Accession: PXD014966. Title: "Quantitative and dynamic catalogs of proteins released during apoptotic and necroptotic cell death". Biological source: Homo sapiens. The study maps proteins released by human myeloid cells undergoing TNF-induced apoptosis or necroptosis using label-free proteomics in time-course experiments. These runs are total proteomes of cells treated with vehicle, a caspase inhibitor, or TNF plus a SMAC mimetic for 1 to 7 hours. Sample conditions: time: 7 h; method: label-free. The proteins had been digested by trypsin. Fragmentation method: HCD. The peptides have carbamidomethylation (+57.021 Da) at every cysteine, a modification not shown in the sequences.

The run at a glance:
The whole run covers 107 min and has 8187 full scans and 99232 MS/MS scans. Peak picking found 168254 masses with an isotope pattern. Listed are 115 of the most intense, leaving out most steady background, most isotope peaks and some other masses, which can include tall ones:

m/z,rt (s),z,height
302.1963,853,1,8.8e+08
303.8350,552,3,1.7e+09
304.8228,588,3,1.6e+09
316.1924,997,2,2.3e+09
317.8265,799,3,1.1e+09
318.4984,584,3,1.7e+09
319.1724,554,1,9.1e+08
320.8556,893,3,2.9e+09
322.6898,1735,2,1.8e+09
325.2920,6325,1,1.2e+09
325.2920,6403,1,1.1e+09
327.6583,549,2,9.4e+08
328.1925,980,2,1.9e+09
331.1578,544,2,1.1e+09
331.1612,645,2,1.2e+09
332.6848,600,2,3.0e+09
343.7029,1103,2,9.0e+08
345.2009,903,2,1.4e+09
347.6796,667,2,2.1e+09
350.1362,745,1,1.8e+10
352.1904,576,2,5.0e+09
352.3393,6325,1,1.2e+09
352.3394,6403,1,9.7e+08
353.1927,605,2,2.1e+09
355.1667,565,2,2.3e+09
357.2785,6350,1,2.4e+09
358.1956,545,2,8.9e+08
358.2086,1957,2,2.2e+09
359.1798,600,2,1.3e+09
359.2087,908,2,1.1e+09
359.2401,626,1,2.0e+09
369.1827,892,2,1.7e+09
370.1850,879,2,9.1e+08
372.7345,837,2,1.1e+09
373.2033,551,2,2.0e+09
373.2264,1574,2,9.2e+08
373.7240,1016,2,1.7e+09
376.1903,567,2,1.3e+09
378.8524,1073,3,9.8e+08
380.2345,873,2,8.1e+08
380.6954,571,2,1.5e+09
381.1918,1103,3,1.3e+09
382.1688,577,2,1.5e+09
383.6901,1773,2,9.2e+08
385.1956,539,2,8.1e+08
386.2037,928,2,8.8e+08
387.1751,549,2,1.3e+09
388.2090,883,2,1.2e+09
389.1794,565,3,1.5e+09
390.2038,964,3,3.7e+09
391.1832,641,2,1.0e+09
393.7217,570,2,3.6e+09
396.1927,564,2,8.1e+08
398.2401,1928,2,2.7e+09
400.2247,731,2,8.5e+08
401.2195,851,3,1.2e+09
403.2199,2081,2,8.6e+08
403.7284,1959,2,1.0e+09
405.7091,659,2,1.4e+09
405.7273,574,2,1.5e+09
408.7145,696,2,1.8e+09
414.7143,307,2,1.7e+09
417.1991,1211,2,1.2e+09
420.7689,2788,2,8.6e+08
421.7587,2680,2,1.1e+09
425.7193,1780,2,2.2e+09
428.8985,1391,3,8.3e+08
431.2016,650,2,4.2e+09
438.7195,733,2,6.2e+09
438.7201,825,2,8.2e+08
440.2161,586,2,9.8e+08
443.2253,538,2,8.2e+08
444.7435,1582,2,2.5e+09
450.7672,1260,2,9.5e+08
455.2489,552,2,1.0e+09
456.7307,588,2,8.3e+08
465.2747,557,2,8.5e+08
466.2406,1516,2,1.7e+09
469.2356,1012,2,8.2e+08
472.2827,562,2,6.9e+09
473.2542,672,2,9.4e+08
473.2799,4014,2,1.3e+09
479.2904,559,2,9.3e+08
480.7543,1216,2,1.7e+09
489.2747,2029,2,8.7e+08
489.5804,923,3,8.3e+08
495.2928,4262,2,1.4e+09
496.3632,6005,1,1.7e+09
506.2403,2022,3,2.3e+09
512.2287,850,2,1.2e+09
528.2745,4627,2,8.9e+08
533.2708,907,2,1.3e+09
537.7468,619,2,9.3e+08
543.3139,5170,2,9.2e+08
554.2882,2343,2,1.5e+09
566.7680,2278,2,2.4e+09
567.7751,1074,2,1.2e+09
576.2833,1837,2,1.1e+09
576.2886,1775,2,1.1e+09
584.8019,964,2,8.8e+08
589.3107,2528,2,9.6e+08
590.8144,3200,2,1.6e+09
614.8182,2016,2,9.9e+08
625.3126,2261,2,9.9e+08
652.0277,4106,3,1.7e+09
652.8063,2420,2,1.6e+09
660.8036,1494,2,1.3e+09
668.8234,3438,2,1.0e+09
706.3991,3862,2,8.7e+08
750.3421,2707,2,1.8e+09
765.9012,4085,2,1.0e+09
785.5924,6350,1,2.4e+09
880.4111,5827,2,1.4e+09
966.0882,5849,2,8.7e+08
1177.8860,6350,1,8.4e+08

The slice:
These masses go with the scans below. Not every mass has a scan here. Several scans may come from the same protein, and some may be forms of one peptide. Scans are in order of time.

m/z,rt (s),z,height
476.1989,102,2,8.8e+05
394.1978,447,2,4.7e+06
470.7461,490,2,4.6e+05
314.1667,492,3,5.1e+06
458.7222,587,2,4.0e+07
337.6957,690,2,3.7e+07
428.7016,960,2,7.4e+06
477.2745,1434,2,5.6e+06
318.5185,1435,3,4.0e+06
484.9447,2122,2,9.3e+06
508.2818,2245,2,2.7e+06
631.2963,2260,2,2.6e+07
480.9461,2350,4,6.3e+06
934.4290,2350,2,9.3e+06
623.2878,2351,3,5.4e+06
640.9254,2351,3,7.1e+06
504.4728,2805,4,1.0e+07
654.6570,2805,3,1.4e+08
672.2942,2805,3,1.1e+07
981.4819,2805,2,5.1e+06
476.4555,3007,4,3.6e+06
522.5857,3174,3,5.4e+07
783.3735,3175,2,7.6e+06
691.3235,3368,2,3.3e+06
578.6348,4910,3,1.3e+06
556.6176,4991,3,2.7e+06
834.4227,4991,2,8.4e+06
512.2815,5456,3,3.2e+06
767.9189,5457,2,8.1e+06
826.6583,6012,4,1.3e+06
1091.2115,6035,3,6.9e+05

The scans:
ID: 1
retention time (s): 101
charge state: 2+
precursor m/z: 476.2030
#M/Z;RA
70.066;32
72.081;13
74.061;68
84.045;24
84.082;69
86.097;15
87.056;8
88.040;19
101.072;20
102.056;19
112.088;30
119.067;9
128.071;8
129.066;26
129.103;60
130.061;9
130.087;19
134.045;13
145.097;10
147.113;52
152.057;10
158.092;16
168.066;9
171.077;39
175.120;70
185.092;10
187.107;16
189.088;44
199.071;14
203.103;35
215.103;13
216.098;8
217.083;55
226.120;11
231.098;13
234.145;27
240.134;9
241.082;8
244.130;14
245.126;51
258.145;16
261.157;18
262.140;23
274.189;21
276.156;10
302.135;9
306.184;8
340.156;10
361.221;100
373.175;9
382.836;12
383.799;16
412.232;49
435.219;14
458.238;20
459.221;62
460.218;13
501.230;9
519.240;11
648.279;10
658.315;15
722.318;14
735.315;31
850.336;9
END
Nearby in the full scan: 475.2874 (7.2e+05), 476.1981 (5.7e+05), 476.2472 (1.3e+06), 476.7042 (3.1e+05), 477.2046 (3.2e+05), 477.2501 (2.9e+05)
Candidates:
1. TDSEEQDK, probability 90%
Marked peaks: 74.06 = a1; 84.05 = immonium E-18; 84.08 = immonium K-17; 88.04 = immonium D; 101.07 = immonium Q; 102.06 = immonium E; 129.10 = y1-18; 130.09 = y1-17; 147.11 = y1; 189.09 = a2; 199.07 = b2-18; 217.08 = b2; 244.13 = y2-18; 262.14 = y2; 373.18 = y3-17; 501.23 = y4-18; 519.24 = y4; 648.28 = y5; 735.32 = y6; 850.34 = y7

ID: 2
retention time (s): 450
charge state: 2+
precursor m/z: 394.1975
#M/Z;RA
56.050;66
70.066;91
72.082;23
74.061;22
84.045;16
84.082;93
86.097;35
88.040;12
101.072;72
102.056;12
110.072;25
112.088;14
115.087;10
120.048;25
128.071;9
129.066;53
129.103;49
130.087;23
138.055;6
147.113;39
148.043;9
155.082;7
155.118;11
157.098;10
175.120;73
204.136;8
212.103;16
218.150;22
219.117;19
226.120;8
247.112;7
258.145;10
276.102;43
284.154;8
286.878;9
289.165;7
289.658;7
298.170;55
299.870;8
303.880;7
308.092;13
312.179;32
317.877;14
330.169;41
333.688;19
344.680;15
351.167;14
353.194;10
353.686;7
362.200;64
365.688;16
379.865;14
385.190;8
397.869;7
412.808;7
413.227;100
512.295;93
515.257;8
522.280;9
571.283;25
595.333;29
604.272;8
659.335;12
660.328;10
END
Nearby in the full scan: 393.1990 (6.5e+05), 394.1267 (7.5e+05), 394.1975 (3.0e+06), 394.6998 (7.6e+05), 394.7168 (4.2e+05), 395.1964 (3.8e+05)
Candidates:
1. GAM(ox)VTHR, probability 99%
Marked peaks: 72.08 = immonium V; 74.06 = immonium T; 101.07 = a2; 110.07 = immonium H; 112.09 = immonium R-17; 129.07 = b2; 175.12 = y1; 212.10 = b3-64; 276.10 = b3; 298.17 = y5-64^2; 312.18 = y2; 330.17 = y5^2; 333.69 = y6-64^2; 362.20 = prec-64^2; 365.69 = y6^2; 385.19 = prec-18^2; 413.23 = y3; 512.30 = y4; 595.33 = y5-64; 659.34 = y5

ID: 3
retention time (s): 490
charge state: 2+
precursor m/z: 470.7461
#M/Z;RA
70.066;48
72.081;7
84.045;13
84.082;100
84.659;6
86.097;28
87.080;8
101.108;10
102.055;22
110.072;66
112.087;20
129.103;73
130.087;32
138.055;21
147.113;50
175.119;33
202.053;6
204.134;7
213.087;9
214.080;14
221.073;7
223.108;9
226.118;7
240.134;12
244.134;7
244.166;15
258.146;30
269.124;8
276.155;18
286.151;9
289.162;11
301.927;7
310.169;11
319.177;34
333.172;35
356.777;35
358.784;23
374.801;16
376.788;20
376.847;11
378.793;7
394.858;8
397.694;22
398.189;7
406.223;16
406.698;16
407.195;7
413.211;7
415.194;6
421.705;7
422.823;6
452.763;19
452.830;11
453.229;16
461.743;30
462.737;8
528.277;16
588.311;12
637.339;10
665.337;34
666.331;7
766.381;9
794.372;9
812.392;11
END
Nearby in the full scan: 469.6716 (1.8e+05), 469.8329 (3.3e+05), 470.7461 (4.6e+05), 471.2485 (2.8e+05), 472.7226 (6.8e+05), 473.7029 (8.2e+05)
Candidates:
1. ERELHEK, probability 95%
Marked peaks: 84.05 = immonium E-18; 84.08 = immonium K-17; 86.10 = immonium L/I; 101.11 = immonium K; 102.06 = a1; 110.07 = immonium H; 112.09 = immonium R-17; 129.10 = y1-18; 130.09 = y1-17; 147.11 = y1; 258.15 = y2-18; 269.12 = b2-17; 276.16 = y2; 286.15 = b2; 333.17 = b5^2; 397.69 = b6^2; 406.22 = y6^2; 413.21 = y3; 415.19 = b3; 461.74 = prec-18^2; 528.28 = b4; 637.34 = y5-18; 665.34 = b5; 766.38 = a6; 794.37 = b6

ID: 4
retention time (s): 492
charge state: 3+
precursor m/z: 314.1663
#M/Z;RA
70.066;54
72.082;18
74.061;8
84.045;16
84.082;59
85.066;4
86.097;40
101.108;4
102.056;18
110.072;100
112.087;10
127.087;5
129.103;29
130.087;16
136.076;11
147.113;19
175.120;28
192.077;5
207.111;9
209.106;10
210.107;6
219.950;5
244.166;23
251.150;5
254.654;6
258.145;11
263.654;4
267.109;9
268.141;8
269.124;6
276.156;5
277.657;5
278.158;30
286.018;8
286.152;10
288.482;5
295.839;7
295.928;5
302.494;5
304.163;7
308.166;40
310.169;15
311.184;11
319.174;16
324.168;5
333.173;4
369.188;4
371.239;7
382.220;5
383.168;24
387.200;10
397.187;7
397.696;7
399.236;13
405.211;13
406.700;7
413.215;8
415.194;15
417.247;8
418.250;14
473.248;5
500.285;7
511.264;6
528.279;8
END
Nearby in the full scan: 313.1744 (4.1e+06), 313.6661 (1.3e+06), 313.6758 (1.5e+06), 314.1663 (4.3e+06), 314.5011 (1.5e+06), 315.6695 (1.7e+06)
The same neutral mass as scan 3, at another charge and at about the same time. The peaks in common include that scan's b2, b3, b4, b5^2, b6^2, y1, y2 and y3.
Candidates:
1. ERELHEK, probability 95%
Marked peaks: 74.06 = y1^2; 84.05 = immonium E-18; 84.08 = immonium K-17; 86.10 = immonium L/I; 101.11 = immonium K; 102.06 = a1; 110.07 = immonium H; 112.09 = immonium R-17; 129.10 = y1-18; 130.09 = y1-17; 147.11 = y1; 207.11 = y3^2; 251.15 = internal LH; 258.15 = y2-18; 263.65 = y4^2; 267.11 = internal HE; 268.14 = b2-18; 269.12 = b2-17; 276.16 = y2; 286.15 = b2; 308.17 = prec-18^3; 324.17 = b5-18^2; 333.17 = b5^2; 387.20 = a3; 397.19 = b3-18; 397.70 = b6^2; 399.24 = internal REL; 413.22 = y3; 415.19 = b3; 500.29 = a4; 528.28 = b4

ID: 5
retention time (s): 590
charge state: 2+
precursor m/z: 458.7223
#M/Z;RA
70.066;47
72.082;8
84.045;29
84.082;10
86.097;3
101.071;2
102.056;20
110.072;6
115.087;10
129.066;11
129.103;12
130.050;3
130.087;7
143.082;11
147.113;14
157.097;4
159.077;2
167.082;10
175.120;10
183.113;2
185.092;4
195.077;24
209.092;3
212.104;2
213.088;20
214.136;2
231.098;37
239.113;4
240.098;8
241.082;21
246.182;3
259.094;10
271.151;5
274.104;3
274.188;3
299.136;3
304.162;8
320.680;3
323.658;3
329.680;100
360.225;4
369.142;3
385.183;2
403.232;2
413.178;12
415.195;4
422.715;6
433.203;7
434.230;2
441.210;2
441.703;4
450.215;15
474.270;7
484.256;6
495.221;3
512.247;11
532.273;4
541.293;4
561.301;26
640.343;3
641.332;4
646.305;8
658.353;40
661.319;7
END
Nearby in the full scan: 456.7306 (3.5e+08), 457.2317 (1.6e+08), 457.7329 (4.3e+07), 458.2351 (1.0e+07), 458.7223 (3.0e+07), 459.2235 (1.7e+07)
Candidates:
1. EEPSNNVK, probability 99%
Marked peaks: 70.07 = immonium P; 72.08 = immonium V; 84.05 = immonium E-18; 84.08 = immonium K-17; 102.06 = a1; 129.10 = y1-18; 130.09 = y1-17; 147.11 = y1; 157.10 = internal PS-28; 167.08 = internal PS-18; 185.09 = internal PS; 231.10 = a2; 241.08 = b2-18; 246.18 = y2; 259.09 = b2; 299.14 = internal PSN; 329.68 = y6^2; 360.23 = y3; 413.18 = internal PSNN; 415.20 = internal SNNV; 450.22 = prec-17^2; 474.27 = y4; 512.25 = internal PSNNV; 561.30 = y5; 640.34 = y6-18; 641.33 = y6-17; 658.35 = y6

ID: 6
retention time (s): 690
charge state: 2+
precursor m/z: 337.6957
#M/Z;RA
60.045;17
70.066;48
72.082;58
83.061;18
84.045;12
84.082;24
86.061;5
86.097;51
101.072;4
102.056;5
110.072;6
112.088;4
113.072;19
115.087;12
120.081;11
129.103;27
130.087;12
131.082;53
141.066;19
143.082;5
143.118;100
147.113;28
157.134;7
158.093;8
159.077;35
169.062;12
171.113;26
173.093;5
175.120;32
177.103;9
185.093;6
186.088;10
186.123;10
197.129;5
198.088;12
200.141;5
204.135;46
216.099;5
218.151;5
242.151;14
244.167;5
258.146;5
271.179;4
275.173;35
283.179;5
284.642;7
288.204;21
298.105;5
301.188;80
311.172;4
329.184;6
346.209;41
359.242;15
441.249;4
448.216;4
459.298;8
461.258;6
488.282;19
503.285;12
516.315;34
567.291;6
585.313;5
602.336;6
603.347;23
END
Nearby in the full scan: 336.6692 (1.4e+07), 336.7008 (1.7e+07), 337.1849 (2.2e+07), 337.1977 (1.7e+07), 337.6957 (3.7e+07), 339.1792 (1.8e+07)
Candidates:
1. ASGLAAGK, probability 99%
Marked peaks: 60.05 = immonium S; 84.08 = immonium K-17; 86.10 = immonium L/I; 129.10 = y1-18; 130.09 = y1-17; 131.08 = a2; 141.07 = b2-18; 147.11 = y1; 159.08 = b2; 186.12 = y2-18; 198.09 = b3-18; 204.14 = y2; 216.10 = b3; 242.15 = internal GLA; 258.15 = y3-17; 275.17 = y3; 301.19 = a4; 311.17 = b4-18; 329.18 = b4; 346.21 = y4; 459.30 = y5; 516.32 = y6; 603.35 = y7

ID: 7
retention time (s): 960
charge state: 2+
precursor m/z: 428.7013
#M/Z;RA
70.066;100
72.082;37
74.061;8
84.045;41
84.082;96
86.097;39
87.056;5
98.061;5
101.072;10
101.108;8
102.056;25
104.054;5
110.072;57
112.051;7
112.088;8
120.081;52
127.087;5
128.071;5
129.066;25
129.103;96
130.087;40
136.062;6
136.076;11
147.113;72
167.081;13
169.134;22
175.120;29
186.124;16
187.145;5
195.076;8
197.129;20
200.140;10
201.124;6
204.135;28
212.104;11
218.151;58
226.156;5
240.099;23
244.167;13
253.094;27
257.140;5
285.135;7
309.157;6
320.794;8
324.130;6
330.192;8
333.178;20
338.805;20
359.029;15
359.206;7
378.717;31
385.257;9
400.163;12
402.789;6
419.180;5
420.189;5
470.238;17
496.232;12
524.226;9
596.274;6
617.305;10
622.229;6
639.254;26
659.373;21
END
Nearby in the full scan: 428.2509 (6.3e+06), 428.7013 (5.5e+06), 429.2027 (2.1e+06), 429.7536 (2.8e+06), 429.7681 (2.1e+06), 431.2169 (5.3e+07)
Candidates:
1. (pyro)-QQFHDAK, probability 99%
Marked peaks: 84.05 = a1; 84.08 = immonium K-17; 101.07 = immonium Q; 101.11 = immonium K; 110.07 = immonium H; 120.08 = immonium F; 129.10 = y1-18; 130.09 = y1-17; 147.11 = y1; 200.14 = y2-18; 201.12 = y2-17; 212.10 = a2; 218.15 = y2; 240.10 = b2; 309.16 = y5^2; 324.13 = internal HDA; 333.18 = y3; 400.16 = internal FHD; 420.19 = prec-17^2; 470.24 = y4; 496.23 = a4; 524.23 = b4; 617.31 = y5; 622.23 = b5-17; 639.25 = b5

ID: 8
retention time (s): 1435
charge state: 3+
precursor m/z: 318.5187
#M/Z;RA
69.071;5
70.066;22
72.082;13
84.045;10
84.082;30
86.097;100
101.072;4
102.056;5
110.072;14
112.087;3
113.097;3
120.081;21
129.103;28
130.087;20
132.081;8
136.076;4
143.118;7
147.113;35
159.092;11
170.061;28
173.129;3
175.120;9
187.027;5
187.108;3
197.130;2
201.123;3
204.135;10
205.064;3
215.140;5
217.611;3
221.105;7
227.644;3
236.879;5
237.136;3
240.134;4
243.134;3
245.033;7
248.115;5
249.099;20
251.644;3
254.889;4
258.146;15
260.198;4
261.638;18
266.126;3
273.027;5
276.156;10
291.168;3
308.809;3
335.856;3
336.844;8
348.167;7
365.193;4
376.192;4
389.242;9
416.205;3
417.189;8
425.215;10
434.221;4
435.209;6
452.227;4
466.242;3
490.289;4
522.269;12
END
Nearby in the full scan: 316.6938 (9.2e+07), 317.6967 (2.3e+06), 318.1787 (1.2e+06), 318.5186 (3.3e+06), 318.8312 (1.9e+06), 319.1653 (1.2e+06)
Candidates:
1. QHVSIIEK, probability 99%
Marked peaks: 72.08 = immonium V; 84.05 = immonium E-18; 84.08 = immonium K-17; 86.10 = immonium L/I; 101.07 = a1; 102.06 = immonium E; 110.07 = immonium H; 129.10 = y1-18; 130.09 = y1-17; 147.11 = y1; 173.13 = internal SI-28; 187.11 = internal VS; 201.12 = internal SI; 215.14 = internal IE-28; 217.61 = b4-18^2; 237.14 = internal HV; 243.13 = internal IE; 248.12 = b2-18; 249.10 = b2-17; 258.15 = y2-18; 266.13 = b2; 276.16 = y2; 348.17 = b3-17; 365.19 = b3; 389.24 = y3; 434.22 = b4-18; 452.23 = b4

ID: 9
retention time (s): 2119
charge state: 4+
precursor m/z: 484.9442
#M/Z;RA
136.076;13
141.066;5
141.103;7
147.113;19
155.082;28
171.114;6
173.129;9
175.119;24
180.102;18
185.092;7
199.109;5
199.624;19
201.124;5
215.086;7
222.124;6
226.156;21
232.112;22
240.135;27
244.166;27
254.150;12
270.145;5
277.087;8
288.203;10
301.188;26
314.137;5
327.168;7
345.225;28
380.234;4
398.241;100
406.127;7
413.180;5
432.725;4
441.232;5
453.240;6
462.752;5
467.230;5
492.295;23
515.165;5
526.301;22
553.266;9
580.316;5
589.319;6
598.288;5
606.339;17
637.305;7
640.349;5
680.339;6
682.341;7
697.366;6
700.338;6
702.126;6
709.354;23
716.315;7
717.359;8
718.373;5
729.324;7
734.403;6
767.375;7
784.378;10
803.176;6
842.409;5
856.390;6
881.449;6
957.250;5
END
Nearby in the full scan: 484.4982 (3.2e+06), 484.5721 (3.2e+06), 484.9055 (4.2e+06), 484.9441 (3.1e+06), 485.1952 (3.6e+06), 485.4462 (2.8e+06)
Candidates:
1. M(ox)EEESGAPGVPSGNGAPGPK and an iron(III) ion in place of three protons (+52.911 Da), position not fixed by the fragments, probability 90%
Marked peaks: 147.11 = y1; 199.62 = y4^2; 226.16 = y2-18; 244.17 = y2; 254.15 = internal PGV; 277.09 = b2; 301.19 = y3; 398.24 = y4; 406.13 = b3; 413.18 = internal PSGNG; 441.23 = y10^2; 526.30 = y6; 640.35 = y7; 680.34 = y8-17; 697.37 = y8; 767.38 = y9-17; 803.18 = b7; 881.45 = y10; 957.25 = b9

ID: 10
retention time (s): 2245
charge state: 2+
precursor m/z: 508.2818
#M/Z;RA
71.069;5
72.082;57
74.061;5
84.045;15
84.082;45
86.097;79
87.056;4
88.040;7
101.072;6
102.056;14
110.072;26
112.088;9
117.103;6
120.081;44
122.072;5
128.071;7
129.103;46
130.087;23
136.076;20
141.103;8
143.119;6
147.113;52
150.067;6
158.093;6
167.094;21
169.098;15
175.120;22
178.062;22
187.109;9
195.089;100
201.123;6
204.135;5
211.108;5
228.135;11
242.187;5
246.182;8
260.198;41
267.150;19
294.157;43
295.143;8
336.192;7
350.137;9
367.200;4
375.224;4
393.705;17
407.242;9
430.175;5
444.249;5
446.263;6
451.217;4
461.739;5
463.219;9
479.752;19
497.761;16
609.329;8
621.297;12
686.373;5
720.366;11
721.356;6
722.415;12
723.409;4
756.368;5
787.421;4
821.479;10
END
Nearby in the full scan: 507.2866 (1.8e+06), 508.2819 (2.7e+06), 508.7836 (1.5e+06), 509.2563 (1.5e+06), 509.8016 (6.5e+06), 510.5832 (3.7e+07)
Candidates:
1. GHVLYADIK, probability 99%
Marked peaks: 72.08 = immonium V; 84.08 = immonium K-17; 86.10 = immonium L/I; 88.04 = immonium D; 110.07 = immonium H; 129.10 = y1-18; 130.09 = y1-17; 136.08 = immonium Y; 147.11 = y1; 167.09 = a2; 195.09 = b2; 242.19 = y2-18; 260.20 = y2; 294.16 = b3; 350.14 = internal YAD; 375.22 = y3; 407.24 = b4; 446.26 = y4; 463.22 = internal LYAD; 609.33 = y5; 722.42 = y6; 756.37 = b7; 821.48 = y7

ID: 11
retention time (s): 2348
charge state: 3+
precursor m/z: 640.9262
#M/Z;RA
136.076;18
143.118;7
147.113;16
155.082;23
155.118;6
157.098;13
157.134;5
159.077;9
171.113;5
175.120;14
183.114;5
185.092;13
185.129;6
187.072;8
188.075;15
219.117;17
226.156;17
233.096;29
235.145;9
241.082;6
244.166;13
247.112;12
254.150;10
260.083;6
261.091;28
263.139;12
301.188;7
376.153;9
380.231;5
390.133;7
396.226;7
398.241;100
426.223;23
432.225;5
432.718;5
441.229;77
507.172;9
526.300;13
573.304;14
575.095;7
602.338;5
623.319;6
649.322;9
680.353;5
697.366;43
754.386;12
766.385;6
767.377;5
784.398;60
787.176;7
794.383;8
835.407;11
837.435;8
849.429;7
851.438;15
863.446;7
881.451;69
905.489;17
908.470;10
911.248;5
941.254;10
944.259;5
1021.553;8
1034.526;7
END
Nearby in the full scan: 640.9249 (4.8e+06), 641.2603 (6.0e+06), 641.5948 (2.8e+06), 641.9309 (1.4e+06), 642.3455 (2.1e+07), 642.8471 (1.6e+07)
Compared with scan 9, the neutral mass is about 15.99 Da lighter. The peaks in common include that scan's y1, y2, y3, y4, y6, y8, y10 and y10^2. Moved by the same mass: scan 9's b2 to 261.09, b3 to 390.13, b7 to 787.18, b9 to 941.25.
Candidates:
1. MEEESGAPGVPSGNGAPGPK plus an iron(III) ion in place of three protons (+52.911 Da), site not determined, probability 90%
Marked peaks: 147.11 = y1; 155.08 = internal PG; 157.10 = internal GV; 185.09 = internal PS; 226.16 = y2-18; 233.10 = a2; 235.15 = y5^2; 244.17 = y2; 254.15 = internal PGV; 261.09 = b2; 301.19 = y3; 380.23 = y4-18; 390.13 = b3; 398.24 = y4; 432.23 = y10-18^2; 432.72 = y10-17^2; 441.23 = y10^2; 526.30 = y6; 623.32 = y7-17; 697.37 = y8; 766.39 = y9-18; 767.38 = y9-17; 784.40 = y9; 787.18 = b7; 863.45 = y10-18; 881.45 = y10; 941.25 = b9

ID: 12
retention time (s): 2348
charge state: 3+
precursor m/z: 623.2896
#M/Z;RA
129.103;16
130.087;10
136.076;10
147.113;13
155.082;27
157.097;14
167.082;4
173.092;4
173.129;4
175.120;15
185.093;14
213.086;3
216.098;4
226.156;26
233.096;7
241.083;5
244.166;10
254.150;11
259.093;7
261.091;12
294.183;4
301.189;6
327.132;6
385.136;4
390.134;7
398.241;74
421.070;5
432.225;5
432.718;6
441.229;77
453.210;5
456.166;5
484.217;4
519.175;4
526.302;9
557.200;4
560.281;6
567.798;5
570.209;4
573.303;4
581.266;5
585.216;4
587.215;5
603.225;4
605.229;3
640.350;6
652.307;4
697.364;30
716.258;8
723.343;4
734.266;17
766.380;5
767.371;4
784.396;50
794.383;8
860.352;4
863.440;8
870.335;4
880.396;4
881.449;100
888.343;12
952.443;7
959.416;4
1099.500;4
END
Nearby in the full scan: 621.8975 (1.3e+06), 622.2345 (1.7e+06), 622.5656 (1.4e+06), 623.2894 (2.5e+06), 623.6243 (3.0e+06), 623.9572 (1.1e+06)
Compared with scan 11, this peptide measures about 52.91 Da lighter. Recurring here: that scan's y2, y3, y4, y6, y8, y9, y10 and y10^2. Shifted by that mass: that scan's b7 to 734.27, b9 to 888.34.
Candidates:
1. MEEESGAPGVPSGNGAPGPK, probability 99%
Marked peaks: 129.10 = y1-18; 130.09 = y1-17; 147.11 = y1; 155.08 = internal PG; 157.10 = internal GV; 167.08 = internal PS-18; 185.09 = internal PS; 216.10 = internal SGA; 226.16 = y2-18; 233.10 = a2; 241.08 = internal EE-18; 244.17 = y2; 254.15 = internal PGV; 259.09 = internal EE; 261.09 = b2; 301.19 = y3; 390.13 = b3; 398.24 = y4; 432.23 = y10-18^2; 432.72 = y10-17^2; 441.23 = y10^2; 484.22 = internal PSGNGA; 519.18 = b4; 526.30 = y6; 567.80 = y13^2; 697.36 = y8; 716.26 = b7-18; 734.27 = b7; 766.38 = y9-18; 767.37 = y9-17; 784.40 = y9; 860.35 = a9; 863.44 = y10-18; 870.34 = b9-18; 881.45 = y10; 888.34 = b9

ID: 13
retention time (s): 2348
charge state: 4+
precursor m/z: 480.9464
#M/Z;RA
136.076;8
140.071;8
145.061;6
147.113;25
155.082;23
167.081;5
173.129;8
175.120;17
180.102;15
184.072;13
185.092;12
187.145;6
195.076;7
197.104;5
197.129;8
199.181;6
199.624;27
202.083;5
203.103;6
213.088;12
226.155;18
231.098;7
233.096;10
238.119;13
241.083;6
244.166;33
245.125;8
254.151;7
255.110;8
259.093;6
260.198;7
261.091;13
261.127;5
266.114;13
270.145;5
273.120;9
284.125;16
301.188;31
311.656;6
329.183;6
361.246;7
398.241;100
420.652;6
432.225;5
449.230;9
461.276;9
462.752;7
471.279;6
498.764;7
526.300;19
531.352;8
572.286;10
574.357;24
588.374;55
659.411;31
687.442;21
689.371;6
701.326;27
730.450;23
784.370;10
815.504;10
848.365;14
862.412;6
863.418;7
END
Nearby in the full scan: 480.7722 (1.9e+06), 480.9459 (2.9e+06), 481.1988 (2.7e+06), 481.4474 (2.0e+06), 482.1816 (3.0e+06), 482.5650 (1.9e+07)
Candidates:
1. MEEESGAPGVPSGNGAPGPK plus an iron(III) ion in place of three protons (+52.911 Da), site not determined, probability 40%
2. none of these, probability 60%
Marked peaks: 147.11 = y1; 199.62 = y4^2; 226.16 = y2-18; 233.10 = a2; 244.17 = y2; 254.15 = internal PGV; 261.09 = b2; 301.19 = y3; 398.24 = y4; 432.23 = y10-18^2; 526.30 = y6

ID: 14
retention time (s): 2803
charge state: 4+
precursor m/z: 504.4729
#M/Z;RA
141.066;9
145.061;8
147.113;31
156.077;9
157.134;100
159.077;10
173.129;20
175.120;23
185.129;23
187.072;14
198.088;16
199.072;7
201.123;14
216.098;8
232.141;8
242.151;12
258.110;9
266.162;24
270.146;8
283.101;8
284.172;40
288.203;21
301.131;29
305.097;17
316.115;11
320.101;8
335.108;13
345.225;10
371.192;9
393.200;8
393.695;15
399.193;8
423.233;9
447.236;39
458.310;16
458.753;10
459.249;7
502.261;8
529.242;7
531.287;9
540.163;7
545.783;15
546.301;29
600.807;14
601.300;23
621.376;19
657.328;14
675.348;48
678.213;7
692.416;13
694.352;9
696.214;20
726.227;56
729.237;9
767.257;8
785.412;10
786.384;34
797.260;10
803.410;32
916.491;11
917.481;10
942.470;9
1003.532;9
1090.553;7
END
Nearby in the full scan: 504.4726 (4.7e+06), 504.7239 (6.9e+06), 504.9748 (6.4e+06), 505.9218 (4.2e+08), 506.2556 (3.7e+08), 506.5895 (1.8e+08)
Candidates:
1. AIGSASEGAQSSLQEVYHK plus an iron(III) ion in place of three protons (+52.911 Da), site not determined, probability 90%
Marked peaks: 141.07 = internal SA-18; 145.06 = internal GS; 147.11 = y1; 157.13 = a2; 159.08 = internal SA; 173.13 = internal SL-28; 185.13 = b2; 198.09 = internal QS-18; 201.12 = internal SL; 216.10 = internal QS; 242.15 = b3; 258.11 = internal QE; 266.16 = y2-18; 284.17 = y2; 301.13 = internal YH; 371.19 = internal LQE; 393.20 = y6-18^2; 393.70 = y6-17^2; 447.24 = y3; 458.75 = y7^2; 502.26 = y8^2; 529.24 = internal EVYH; 545.78 = y9^2; 546.30 = y4; 600.81 = y10-18^2; 601.30 = y10-17^2; 657.33 = y5-18; 675.35 = y5; 726.23 = b8; 786.38 = y6-17; 797.26 = b9; 803.41 = y6; 916.49 = y7; 1003.53 = y8; 1090.55 = y9

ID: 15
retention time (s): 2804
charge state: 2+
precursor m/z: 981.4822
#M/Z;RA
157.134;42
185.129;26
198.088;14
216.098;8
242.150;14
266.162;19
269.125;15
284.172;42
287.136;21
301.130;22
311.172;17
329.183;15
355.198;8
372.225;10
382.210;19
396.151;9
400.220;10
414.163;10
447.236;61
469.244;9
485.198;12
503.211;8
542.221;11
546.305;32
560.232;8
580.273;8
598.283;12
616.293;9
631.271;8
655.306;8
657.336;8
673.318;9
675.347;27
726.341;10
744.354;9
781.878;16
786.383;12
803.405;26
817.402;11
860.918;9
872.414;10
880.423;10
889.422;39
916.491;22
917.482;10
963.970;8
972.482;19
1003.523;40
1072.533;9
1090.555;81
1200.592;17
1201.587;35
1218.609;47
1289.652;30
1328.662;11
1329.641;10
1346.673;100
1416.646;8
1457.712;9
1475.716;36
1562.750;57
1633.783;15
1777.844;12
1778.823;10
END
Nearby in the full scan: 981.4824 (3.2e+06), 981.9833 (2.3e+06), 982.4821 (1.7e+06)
Against scan 14, the neutral mass is about 52.91 Da lighter. Shared peaks include scan 14's y2, y3, y4, y5, y6, y7, y8 and y9. Shifted by that mass: scan 14's b8 to 673.32, b9 to 744.35.
Candidates:
1. AIGSASEGAQSSLQEVYHK, probability 99%
Marked peaks: 157.13 = a2; 185.13 = b2; 198.09 = internal QS-18; 216.10 = internal QS; 242.15 = b3; 266.16 = y2-18; 269.13 = internal AQS-18; 284.17 = y2; 287.14 = internal AQS; 301.13 = internal YH; 311.17 = b4-18; 329.18 = b4; 372.23 = a5; 382.21 = b5-18; 400.22 = b5; 447.24 = y3; 469.24 = b6-18; 546.31 = y4; 598.28 = b7-18; 616.29 = b7; 655.31 = b8-18; 657.34 = y5-18; 673.32 = b8; 675.35 = y5; 726.34 = b9-18; 744.35 = b9; 781.88 = y14^2; 786.38 = y6-17; 803.41 = y6; 817.40 = y15^2; 860.92 = y16^2; 872.41 = b10; 880.42 = y17-18^2; 889.42 = y17^2; 916.49 = y7; 972.48 = prec-18^2; 1003.52 = y8; 1090.56 = y9; 1201.59 = y10-17; 1218.61 = y10; 1289.65 = y11; 1328.66 = y12-18; 1329.64 = y12-17; 1346.67 = y12; 1457.71 = y13-18; 1475.72 = y13; 1562.75 = y14; 1633.78 = y15; 1777.84 = y17

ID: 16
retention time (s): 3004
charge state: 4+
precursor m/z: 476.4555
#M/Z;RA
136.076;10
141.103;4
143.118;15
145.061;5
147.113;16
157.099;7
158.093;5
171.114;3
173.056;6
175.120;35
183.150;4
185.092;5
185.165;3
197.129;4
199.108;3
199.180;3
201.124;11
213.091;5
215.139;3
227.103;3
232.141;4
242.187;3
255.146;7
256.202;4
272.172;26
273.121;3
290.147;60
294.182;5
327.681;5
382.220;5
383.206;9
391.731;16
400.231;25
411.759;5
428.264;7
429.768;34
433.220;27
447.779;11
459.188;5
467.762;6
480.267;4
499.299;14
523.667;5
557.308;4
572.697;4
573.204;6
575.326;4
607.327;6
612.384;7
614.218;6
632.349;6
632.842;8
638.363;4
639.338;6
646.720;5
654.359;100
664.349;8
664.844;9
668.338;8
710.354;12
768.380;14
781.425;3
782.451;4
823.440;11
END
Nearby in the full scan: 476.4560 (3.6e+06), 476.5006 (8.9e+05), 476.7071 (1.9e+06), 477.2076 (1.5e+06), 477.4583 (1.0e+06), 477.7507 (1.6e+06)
Candidates:
1. GDQENVHPDVM(ox)LVQPR with an iron(III) ion in place of three protons (+52.911 Da) (unlocalised), probability 40%
2. none of these, probability 60%
Marked peaks: 145.06 = a2; 158.09 = y1-17; 173.06 = b2; 175.12 = y1; 255.15 = y2-17; 272.17 = y2; 273.12 = a3; 382.22 = y3-18; 383.21 = y3-17; 400.23 = y3; 459.19 = internal PDVM(ox); 499.30 = y4; 572.70 = b10^2; 612.38 = y5

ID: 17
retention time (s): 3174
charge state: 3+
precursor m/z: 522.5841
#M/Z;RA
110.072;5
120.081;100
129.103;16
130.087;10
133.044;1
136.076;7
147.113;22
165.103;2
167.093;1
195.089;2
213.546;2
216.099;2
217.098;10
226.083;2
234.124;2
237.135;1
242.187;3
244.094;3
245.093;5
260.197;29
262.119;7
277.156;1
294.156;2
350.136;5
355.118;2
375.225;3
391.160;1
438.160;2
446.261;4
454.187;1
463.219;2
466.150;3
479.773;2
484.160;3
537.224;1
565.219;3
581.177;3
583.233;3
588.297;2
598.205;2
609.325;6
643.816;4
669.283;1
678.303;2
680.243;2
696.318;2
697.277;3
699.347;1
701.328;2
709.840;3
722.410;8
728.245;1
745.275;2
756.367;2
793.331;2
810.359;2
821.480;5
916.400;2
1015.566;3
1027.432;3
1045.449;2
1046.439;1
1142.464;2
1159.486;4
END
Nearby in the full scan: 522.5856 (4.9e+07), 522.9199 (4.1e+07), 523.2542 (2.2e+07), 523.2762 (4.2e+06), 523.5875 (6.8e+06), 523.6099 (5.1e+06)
Compared with scan 10, the neutral mass is about 550.18 Da heavier. Shared peaks include that scan's y1, y2, y3, y4, y5, y6 and y7. Shifted by that mass: scan 10's b2 to 745.28 (b6 here).
Candidates:
1. FNECGHVLYADIK, probability 99%
Marked peaks: 110.07 = immonium H; 120.08 = immonium F; 129.10 = y1-18; 130.09 = y1-17; 133.04 = immonium C(cam); 136.08 = immonium Y; 147.11 = y1; 167.09 = internal GH-28; 195.09 = internal GH; 216.10 = internal NE-28; 226.08 = internal NE-18; 234.12 = a2; 237.14 = internal HV; 242.19 = y2-18; 244.09 = internal NE; 245.09 = b2-17; 260.20 = y2; 262.12 = b2; 277.16 = internal LY; 294.16 = internal GHV; 350.14 = internal YAD; 355.12 = internal CGH; 375.23 = y3; 391.16 = b3; 446.26 = y4; 454.19 = internal CGHV; 463.22 = internal LYAD; 479.77 = y8^2; 484.16 = internal ECGH; 588.30 = y10^2; 609.33 = y5; 643.82 = y11-18^2; 709.84 = y12^2; 722.41 = y6; 728.25 = b6-17; 745.28 = b6; 821.48 = y7; 1015.57 = y9

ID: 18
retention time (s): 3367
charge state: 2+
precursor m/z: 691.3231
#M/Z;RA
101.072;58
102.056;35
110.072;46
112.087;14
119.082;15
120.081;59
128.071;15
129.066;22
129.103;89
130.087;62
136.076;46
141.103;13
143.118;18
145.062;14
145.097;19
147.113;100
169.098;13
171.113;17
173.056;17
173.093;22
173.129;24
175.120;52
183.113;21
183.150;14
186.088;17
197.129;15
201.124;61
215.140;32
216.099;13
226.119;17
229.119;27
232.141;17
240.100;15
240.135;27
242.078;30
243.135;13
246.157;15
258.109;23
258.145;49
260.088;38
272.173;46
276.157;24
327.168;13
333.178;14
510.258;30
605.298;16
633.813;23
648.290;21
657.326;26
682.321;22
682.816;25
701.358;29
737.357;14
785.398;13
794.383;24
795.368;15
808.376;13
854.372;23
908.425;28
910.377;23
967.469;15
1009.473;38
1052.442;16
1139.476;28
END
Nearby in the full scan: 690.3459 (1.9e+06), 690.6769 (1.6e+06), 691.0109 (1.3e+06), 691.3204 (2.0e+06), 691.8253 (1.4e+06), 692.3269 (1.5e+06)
Candidates:
1. N(deam)GSLTNHFSFEK, probability 99%
Marked peaks: 102.06 = immonium E; 110.07 = immonium H; 120.08 = immonium F; 129.10 = y1-18; 130.09 = y1-17; 145.06 = a2; 147.11 = y1; 173.06 = b2; 242.08 = b3-18; 258.15 = y2-18; 260.09 = b3; 276.16 = y2; 510.26 = y4; 605.30 = y10^2; 633.81 = y11^2; 657.33 = y5; 682.32 = prec-18^2; 682.82 = prec-17^2; 794.38 = y6; 854.37 = b8-18; 908.43 = y7; 1009.47 = y8

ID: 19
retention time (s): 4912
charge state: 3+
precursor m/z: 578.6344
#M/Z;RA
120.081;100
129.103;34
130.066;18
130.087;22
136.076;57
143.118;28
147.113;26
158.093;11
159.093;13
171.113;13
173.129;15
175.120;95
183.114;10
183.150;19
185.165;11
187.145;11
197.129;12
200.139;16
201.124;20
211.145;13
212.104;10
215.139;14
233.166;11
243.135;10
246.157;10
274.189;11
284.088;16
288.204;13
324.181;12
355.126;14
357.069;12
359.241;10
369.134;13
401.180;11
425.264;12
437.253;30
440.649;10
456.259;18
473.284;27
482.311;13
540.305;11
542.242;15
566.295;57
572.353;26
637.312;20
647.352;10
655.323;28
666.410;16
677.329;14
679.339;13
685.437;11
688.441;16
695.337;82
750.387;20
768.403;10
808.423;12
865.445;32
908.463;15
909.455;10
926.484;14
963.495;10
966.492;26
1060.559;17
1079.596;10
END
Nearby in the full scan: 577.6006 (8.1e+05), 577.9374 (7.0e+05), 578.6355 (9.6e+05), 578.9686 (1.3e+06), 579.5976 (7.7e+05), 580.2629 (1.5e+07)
Candidates:
1. MATHTLITGLEEYVR, probability 99%
Marked peaks: 136.08 = immonium Y; 143.12 = internal GL-28; 158.09 = y1-17; 171.11 = internal GL; 175.12 = y1; 187.15 = internal TL-28; 197.13 = internal TL-18; 215.14 = internal TL; 243.14 = internal LE; 274.19 = y2; 437.25 = y3; 542.24 = b5; 566.30 = y4; 637.31 = b6-18; 647.35 = y11^2; 655.32 = b6; 677.33 = y5-18; 695.34 = y5; 768.40 = b7; 808.42 = y6; 865.45 = y7; 908.46 = b9-18; 926.48 = b9; 966.49 = y8

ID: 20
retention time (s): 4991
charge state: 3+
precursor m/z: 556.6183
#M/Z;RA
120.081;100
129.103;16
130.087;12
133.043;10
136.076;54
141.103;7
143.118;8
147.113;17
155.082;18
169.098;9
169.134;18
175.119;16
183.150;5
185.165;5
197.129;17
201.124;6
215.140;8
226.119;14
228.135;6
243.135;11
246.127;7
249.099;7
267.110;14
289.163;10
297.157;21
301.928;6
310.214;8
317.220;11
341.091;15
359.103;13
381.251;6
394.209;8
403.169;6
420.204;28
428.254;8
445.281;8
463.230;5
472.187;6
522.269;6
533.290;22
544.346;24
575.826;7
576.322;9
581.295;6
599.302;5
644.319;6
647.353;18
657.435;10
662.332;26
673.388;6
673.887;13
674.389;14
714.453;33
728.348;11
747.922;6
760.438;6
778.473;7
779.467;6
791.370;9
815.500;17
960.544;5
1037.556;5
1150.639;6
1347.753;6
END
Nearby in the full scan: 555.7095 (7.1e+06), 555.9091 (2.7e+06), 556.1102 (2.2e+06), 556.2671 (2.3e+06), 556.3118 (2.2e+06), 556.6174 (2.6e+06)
Candidates:
1. ESCLEAYTGIVQGLK, probability 90%
Marked peaks: 129.10 = y1-18; 130.09 = y1-17; 133.04 = immonium C(cam); 136.08 = immonium Y; 147.11 = y1; 317.22 = y3; 359.10 = b3-18; 403.17 = internal CLE; 428.25 = y4-17; 445.28 = y4; 472.19 = b4-18; 544.35 = y5; 657.44 = y6; 714.45 = y7; 815.50 = y8
Another precursor seems to contribute: EHPVLALPGAPAQFPVLEEHRPLQK (5+), giving 267.11 = b2; 463.23 = b4; 647.35 = b6; 760.44 = b7; 778.47 = y6

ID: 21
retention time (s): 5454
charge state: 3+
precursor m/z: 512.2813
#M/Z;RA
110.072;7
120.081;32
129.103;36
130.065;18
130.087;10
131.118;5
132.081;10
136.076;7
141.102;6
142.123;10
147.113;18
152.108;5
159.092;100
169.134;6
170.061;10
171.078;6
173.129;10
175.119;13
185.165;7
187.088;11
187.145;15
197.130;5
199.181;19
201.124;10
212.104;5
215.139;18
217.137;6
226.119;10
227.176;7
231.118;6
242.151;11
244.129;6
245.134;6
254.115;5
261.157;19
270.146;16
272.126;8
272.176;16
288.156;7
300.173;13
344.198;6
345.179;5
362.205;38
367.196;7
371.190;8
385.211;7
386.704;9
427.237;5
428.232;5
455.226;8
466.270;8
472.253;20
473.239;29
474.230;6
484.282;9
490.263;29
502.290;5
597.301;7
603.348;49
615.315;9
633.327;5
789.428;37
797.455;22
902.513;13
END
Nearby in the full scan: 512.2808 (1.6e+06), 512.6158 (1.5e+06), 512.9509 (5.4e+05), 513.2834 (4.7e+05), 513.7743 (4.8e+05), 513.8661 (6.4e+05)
Candidates:
1. LTSTVMLWLQTNK, probability 99%
Marked peaks: 129.10 = y1-18; 130.09 = y1-17; 147.11 = y1; 159.09 = immonium W; 173.13 = internal TV-28; 187.15 = a2; 197.13 = b2-18; 201.12 = internal TV; 215.14 = b2; 217.14 = internal ML-28; 231.12 = internal VM; 242.15 = internal LQ; 244.13 = y2-17; 245.13 = internal ML; 261.16 = y2; 270.15 = internal STV-18; 272.18 = internal LW-28; 288.16 = internal STV; 300.17 = internal LW; 344.20 = internal VML; 345.18 = y3-17; 362.21 = y3; 385.21 = b4-18; 386.70 = y6-17^2; 428.23 = internal WLQ; 472.25 = y4-18; 473.24 = y4-17; 484.28 = b5-18; 490.26 = y4; 502.29 = b5; 603.35 = y5; 615.32 = b6-18; 633.33 = b6; 789.43 = y6; 902.51 = y7

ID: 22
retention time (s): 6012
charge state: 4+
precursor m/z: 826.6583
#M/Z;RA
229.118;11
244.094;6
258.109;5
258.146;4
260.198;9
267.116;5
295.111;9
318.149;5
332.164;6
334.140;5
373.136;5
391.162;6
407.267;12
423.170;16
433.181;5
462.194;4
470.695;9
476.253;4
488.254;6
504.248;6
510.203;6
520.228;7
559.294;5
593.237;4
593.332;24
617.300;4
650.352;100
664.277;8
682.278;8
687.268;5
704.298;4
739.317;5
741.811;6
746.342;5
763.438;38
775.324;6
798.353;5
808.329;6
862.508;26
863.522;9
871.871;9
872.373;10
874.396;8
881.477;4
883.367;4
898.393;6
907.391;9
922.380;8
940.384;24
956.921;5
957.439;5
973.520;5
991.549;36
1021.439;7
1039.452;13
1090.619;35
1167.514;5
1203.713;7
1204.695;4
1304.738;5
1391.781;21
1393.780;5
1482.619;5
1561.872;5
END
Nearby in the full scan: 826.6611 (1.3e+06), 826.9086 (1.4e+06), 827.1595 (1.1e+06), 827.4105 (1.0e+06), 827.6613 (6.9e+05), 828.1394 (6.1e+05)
Candidates:
1. M(ox)FQSTAGSGGVQEDALM(ox)AVSTLVEVLGGEFLK, probability 99%
Marked peaks: 229.12 = internal VE; 244.09 = internal GGE; 258.11 = internal QE; 258.15 = internal AVS; 260.20 = y2; 267.12 = a2; 295.11 = b2; 318.15 = internal M(ox)AV; 332.16 = internal ALM(ox); 334.14 = internal GEF; 373.14 = internal QED; 391.16 = internal GGEF; 407.27 = y3; 423.17 = b3; 510.20 = b4; 593.24 = b5-18; 593.33 = y5; 650.35 = y6; 664.28 = b6-18; 739.32 = b7; 763.44 = y7; 808.33 = b8-18; 862.51 = y8; 883.37 = b9; 922.38 = b10-18; 940.38 = b10; 991.55 = y9; 1021.44 = b11-18; 1039.45 = b11; 1090.62 = y10; 1167.51 = b12; 1203.71 = y11; 1304.74 = y12; 1391.78 = y13; 1482.62 = b15; 1561.87 = y15

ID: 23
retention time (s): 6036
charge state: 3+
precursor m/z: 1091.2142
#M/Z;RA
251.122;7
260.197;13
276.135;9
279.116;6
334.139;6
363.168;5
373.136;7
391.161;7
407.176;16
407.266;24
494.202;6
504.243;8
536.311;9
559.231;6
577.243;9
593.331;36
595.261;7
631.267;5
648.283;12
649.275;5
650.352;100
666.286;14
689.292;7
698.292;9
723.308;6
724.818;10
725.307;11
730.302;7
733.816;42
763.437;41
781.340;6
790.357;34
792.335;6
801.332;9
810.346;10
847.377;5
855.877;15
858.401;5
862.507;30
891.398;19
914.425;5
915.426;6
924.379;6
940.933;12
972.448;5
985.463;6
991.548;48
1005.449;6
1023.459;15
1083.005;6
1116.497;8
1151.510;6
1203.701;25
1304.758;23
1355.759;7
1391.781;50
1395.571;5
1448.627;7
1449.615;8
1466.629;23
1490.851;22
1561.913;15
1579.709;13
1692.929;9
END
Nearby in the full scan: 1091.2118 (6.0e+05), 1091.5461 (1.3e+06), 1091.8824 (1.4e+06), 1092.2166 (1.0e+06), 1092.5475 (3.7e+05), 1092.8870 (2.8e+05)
Against scan 22, the neutral mass is about 31.98 Da lighter. Recurring here: scan 22's y5, y6, y7, y8, y9, y11, y12 and y13.
Candidates:
1. MFQSTAGSGGVQEDALMAVSTLVEVLGGEFLK, probability 99%
Marked peaks: 251.12 = a2; 260.20 = y2; 276.14 = internal FQ; 279.12 = b2; 334.14 = internal GEF; 363.17 = internal FQS; 373.14 = internal QED; 391.16 = internal GGEF; 407.18 = b3; 407.27 = y3; 536.31 = y4; 577.24 = b5-18; 593.33 = y5; 595.26 = b5; 648.28 = b6-18; 650.35 = y6; 666.29 = b6; 723.31 = b7; 763.44 = y7; 792.34 = b8-18; 810.35 = b8; 862.51 = y8; 991.55 = y9; 1005.45 = b11-18; 1023.46 = b11; 1151.51 = b12; 1203.70 = y11; 1304.76 = y12; 1391.78 = y13; 1448.63 = b15-18; 1466.63 = b15; 1490.85 = y14; 1579.71 = b16; 1692.93 = y16

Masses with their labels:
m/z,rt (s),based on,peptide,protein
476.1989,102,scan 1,TDSEEQDK,POLE3
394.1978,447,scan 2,GAM(ox)VTHR,ACSL1
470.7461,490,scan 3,ERELHEK,SEPTIN8
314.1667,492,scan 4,ERELHEK,SEPTIN8
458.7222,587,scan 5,EEPSNNVK,KPNB1
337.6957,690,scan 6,ASGLAAGK,GART
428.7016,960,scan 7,(pyro)-QQFHDAK,TARS1
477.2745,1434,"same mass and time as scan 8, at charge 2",QHVSIIEK,CYP51A1
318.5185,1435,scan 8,QHVSIIEK,CYP51A1
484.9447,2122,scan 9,M(ox)EEESGAPGVPSGNGAPGPK + an iron(III) ion in place of three protons (+52.911 Da) (site open),HNRNPM
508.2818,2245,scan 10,GHVLYADIK,HNRNPM
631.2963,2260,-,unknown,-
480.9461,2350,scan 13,"MEEESGAPGVPSGNGAPGPK, carrying an iron(III) ion in place of three protons (+52.911 Da) at an undetermined site (only a guess)","HNRNPM, if the peptide is right"
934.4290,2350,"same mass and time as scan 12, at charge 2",MEEESGAPGVPSGNGAPGPK,HNRNPM
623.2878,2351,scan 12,MEEESGAPGVPSGNGAPGPK,HNRNPM
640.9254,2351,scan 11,"MEEESGAPGVPSGNGAPGPK, carrying an iron(III) ion in place of three protons (+52.911 Da) at an undetermined site",HNRNPM
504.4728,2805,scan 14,AIGSASEGAQSSLQEVYHK + an iron(III) ion in place of three protons (+52.911 Da) (site open),PSMA5
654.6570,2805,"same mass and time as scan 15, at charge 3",AIGSASEGAQSSLQEVYHK,PSMA5
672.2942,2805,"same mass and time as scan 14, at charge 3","AIGSASEGAQSSLQEVYHK and an iron(III) ion in place of three protons (+52.911 Da), position not fixed by the fragments",PSMA5
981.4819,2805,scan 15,AIGSASEGAQSSLQEVYHK,PSMA5
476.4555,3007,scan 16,"GDQENVHPDVM(ox)LVQPR and an iron(III) ion in place of three protons (+52.911 Da), position not fixed by the fragments (only a guess)","KPNB1, if the peptide is right"
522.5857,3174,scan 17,FNECGHVLYADIK,HNRNPM
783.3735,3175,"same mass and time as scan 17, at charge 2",FNECGHVLYADIK,HNRNPM
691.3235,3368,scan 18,N(deam)GSLTNHFSFEK,GART
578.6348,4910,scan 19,MATHTLITGLEEYVR,BAG6
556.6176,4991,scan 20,ESCLEAYTGIVQGLK,KPNB1
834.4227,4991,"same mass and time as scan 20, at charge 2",ESCLEAYTGIVQGLK,KPNB1
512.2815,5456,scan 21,LTSTVMLWLQTNK,CAPZB
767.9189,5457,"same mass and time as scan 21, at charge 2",LTSTVMLWLQTNK,CAPZB
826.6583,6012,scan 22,M(ox)FQSTAGSGGVQEDALM(ox)AVSTLVEVLGGEFLK,KPNB1
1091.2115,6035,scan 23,MFQSTAGSGGVQEDALMAVSTLVEVLGGEFLK,KPNB1

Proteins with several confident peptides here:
- Scans 5, 20, 22 and 23: 3 peptides of Importin subunit beta-1 (KPNB1, Q14974). These scans cover residues 184-191, 614-645 and 763-777 of its 876 residues. Scan 16 may belong here too.
- Scans 6 and 18: 2 peptides of Trifunctional purine biosynthetic protein adenosine-3 (GART, P22102). These scans cover residues 149-156 and 794-805 of its 1010 residues.
- Scans 9, 10, 11, 12 and 17: 3 peptides of Heterogeneous nuclear ribonucleoprotein M (HNRNPM, P52272). These scans cover residues 18-37 and 673-685 of its 730 residues. Scan 13 may belong here too.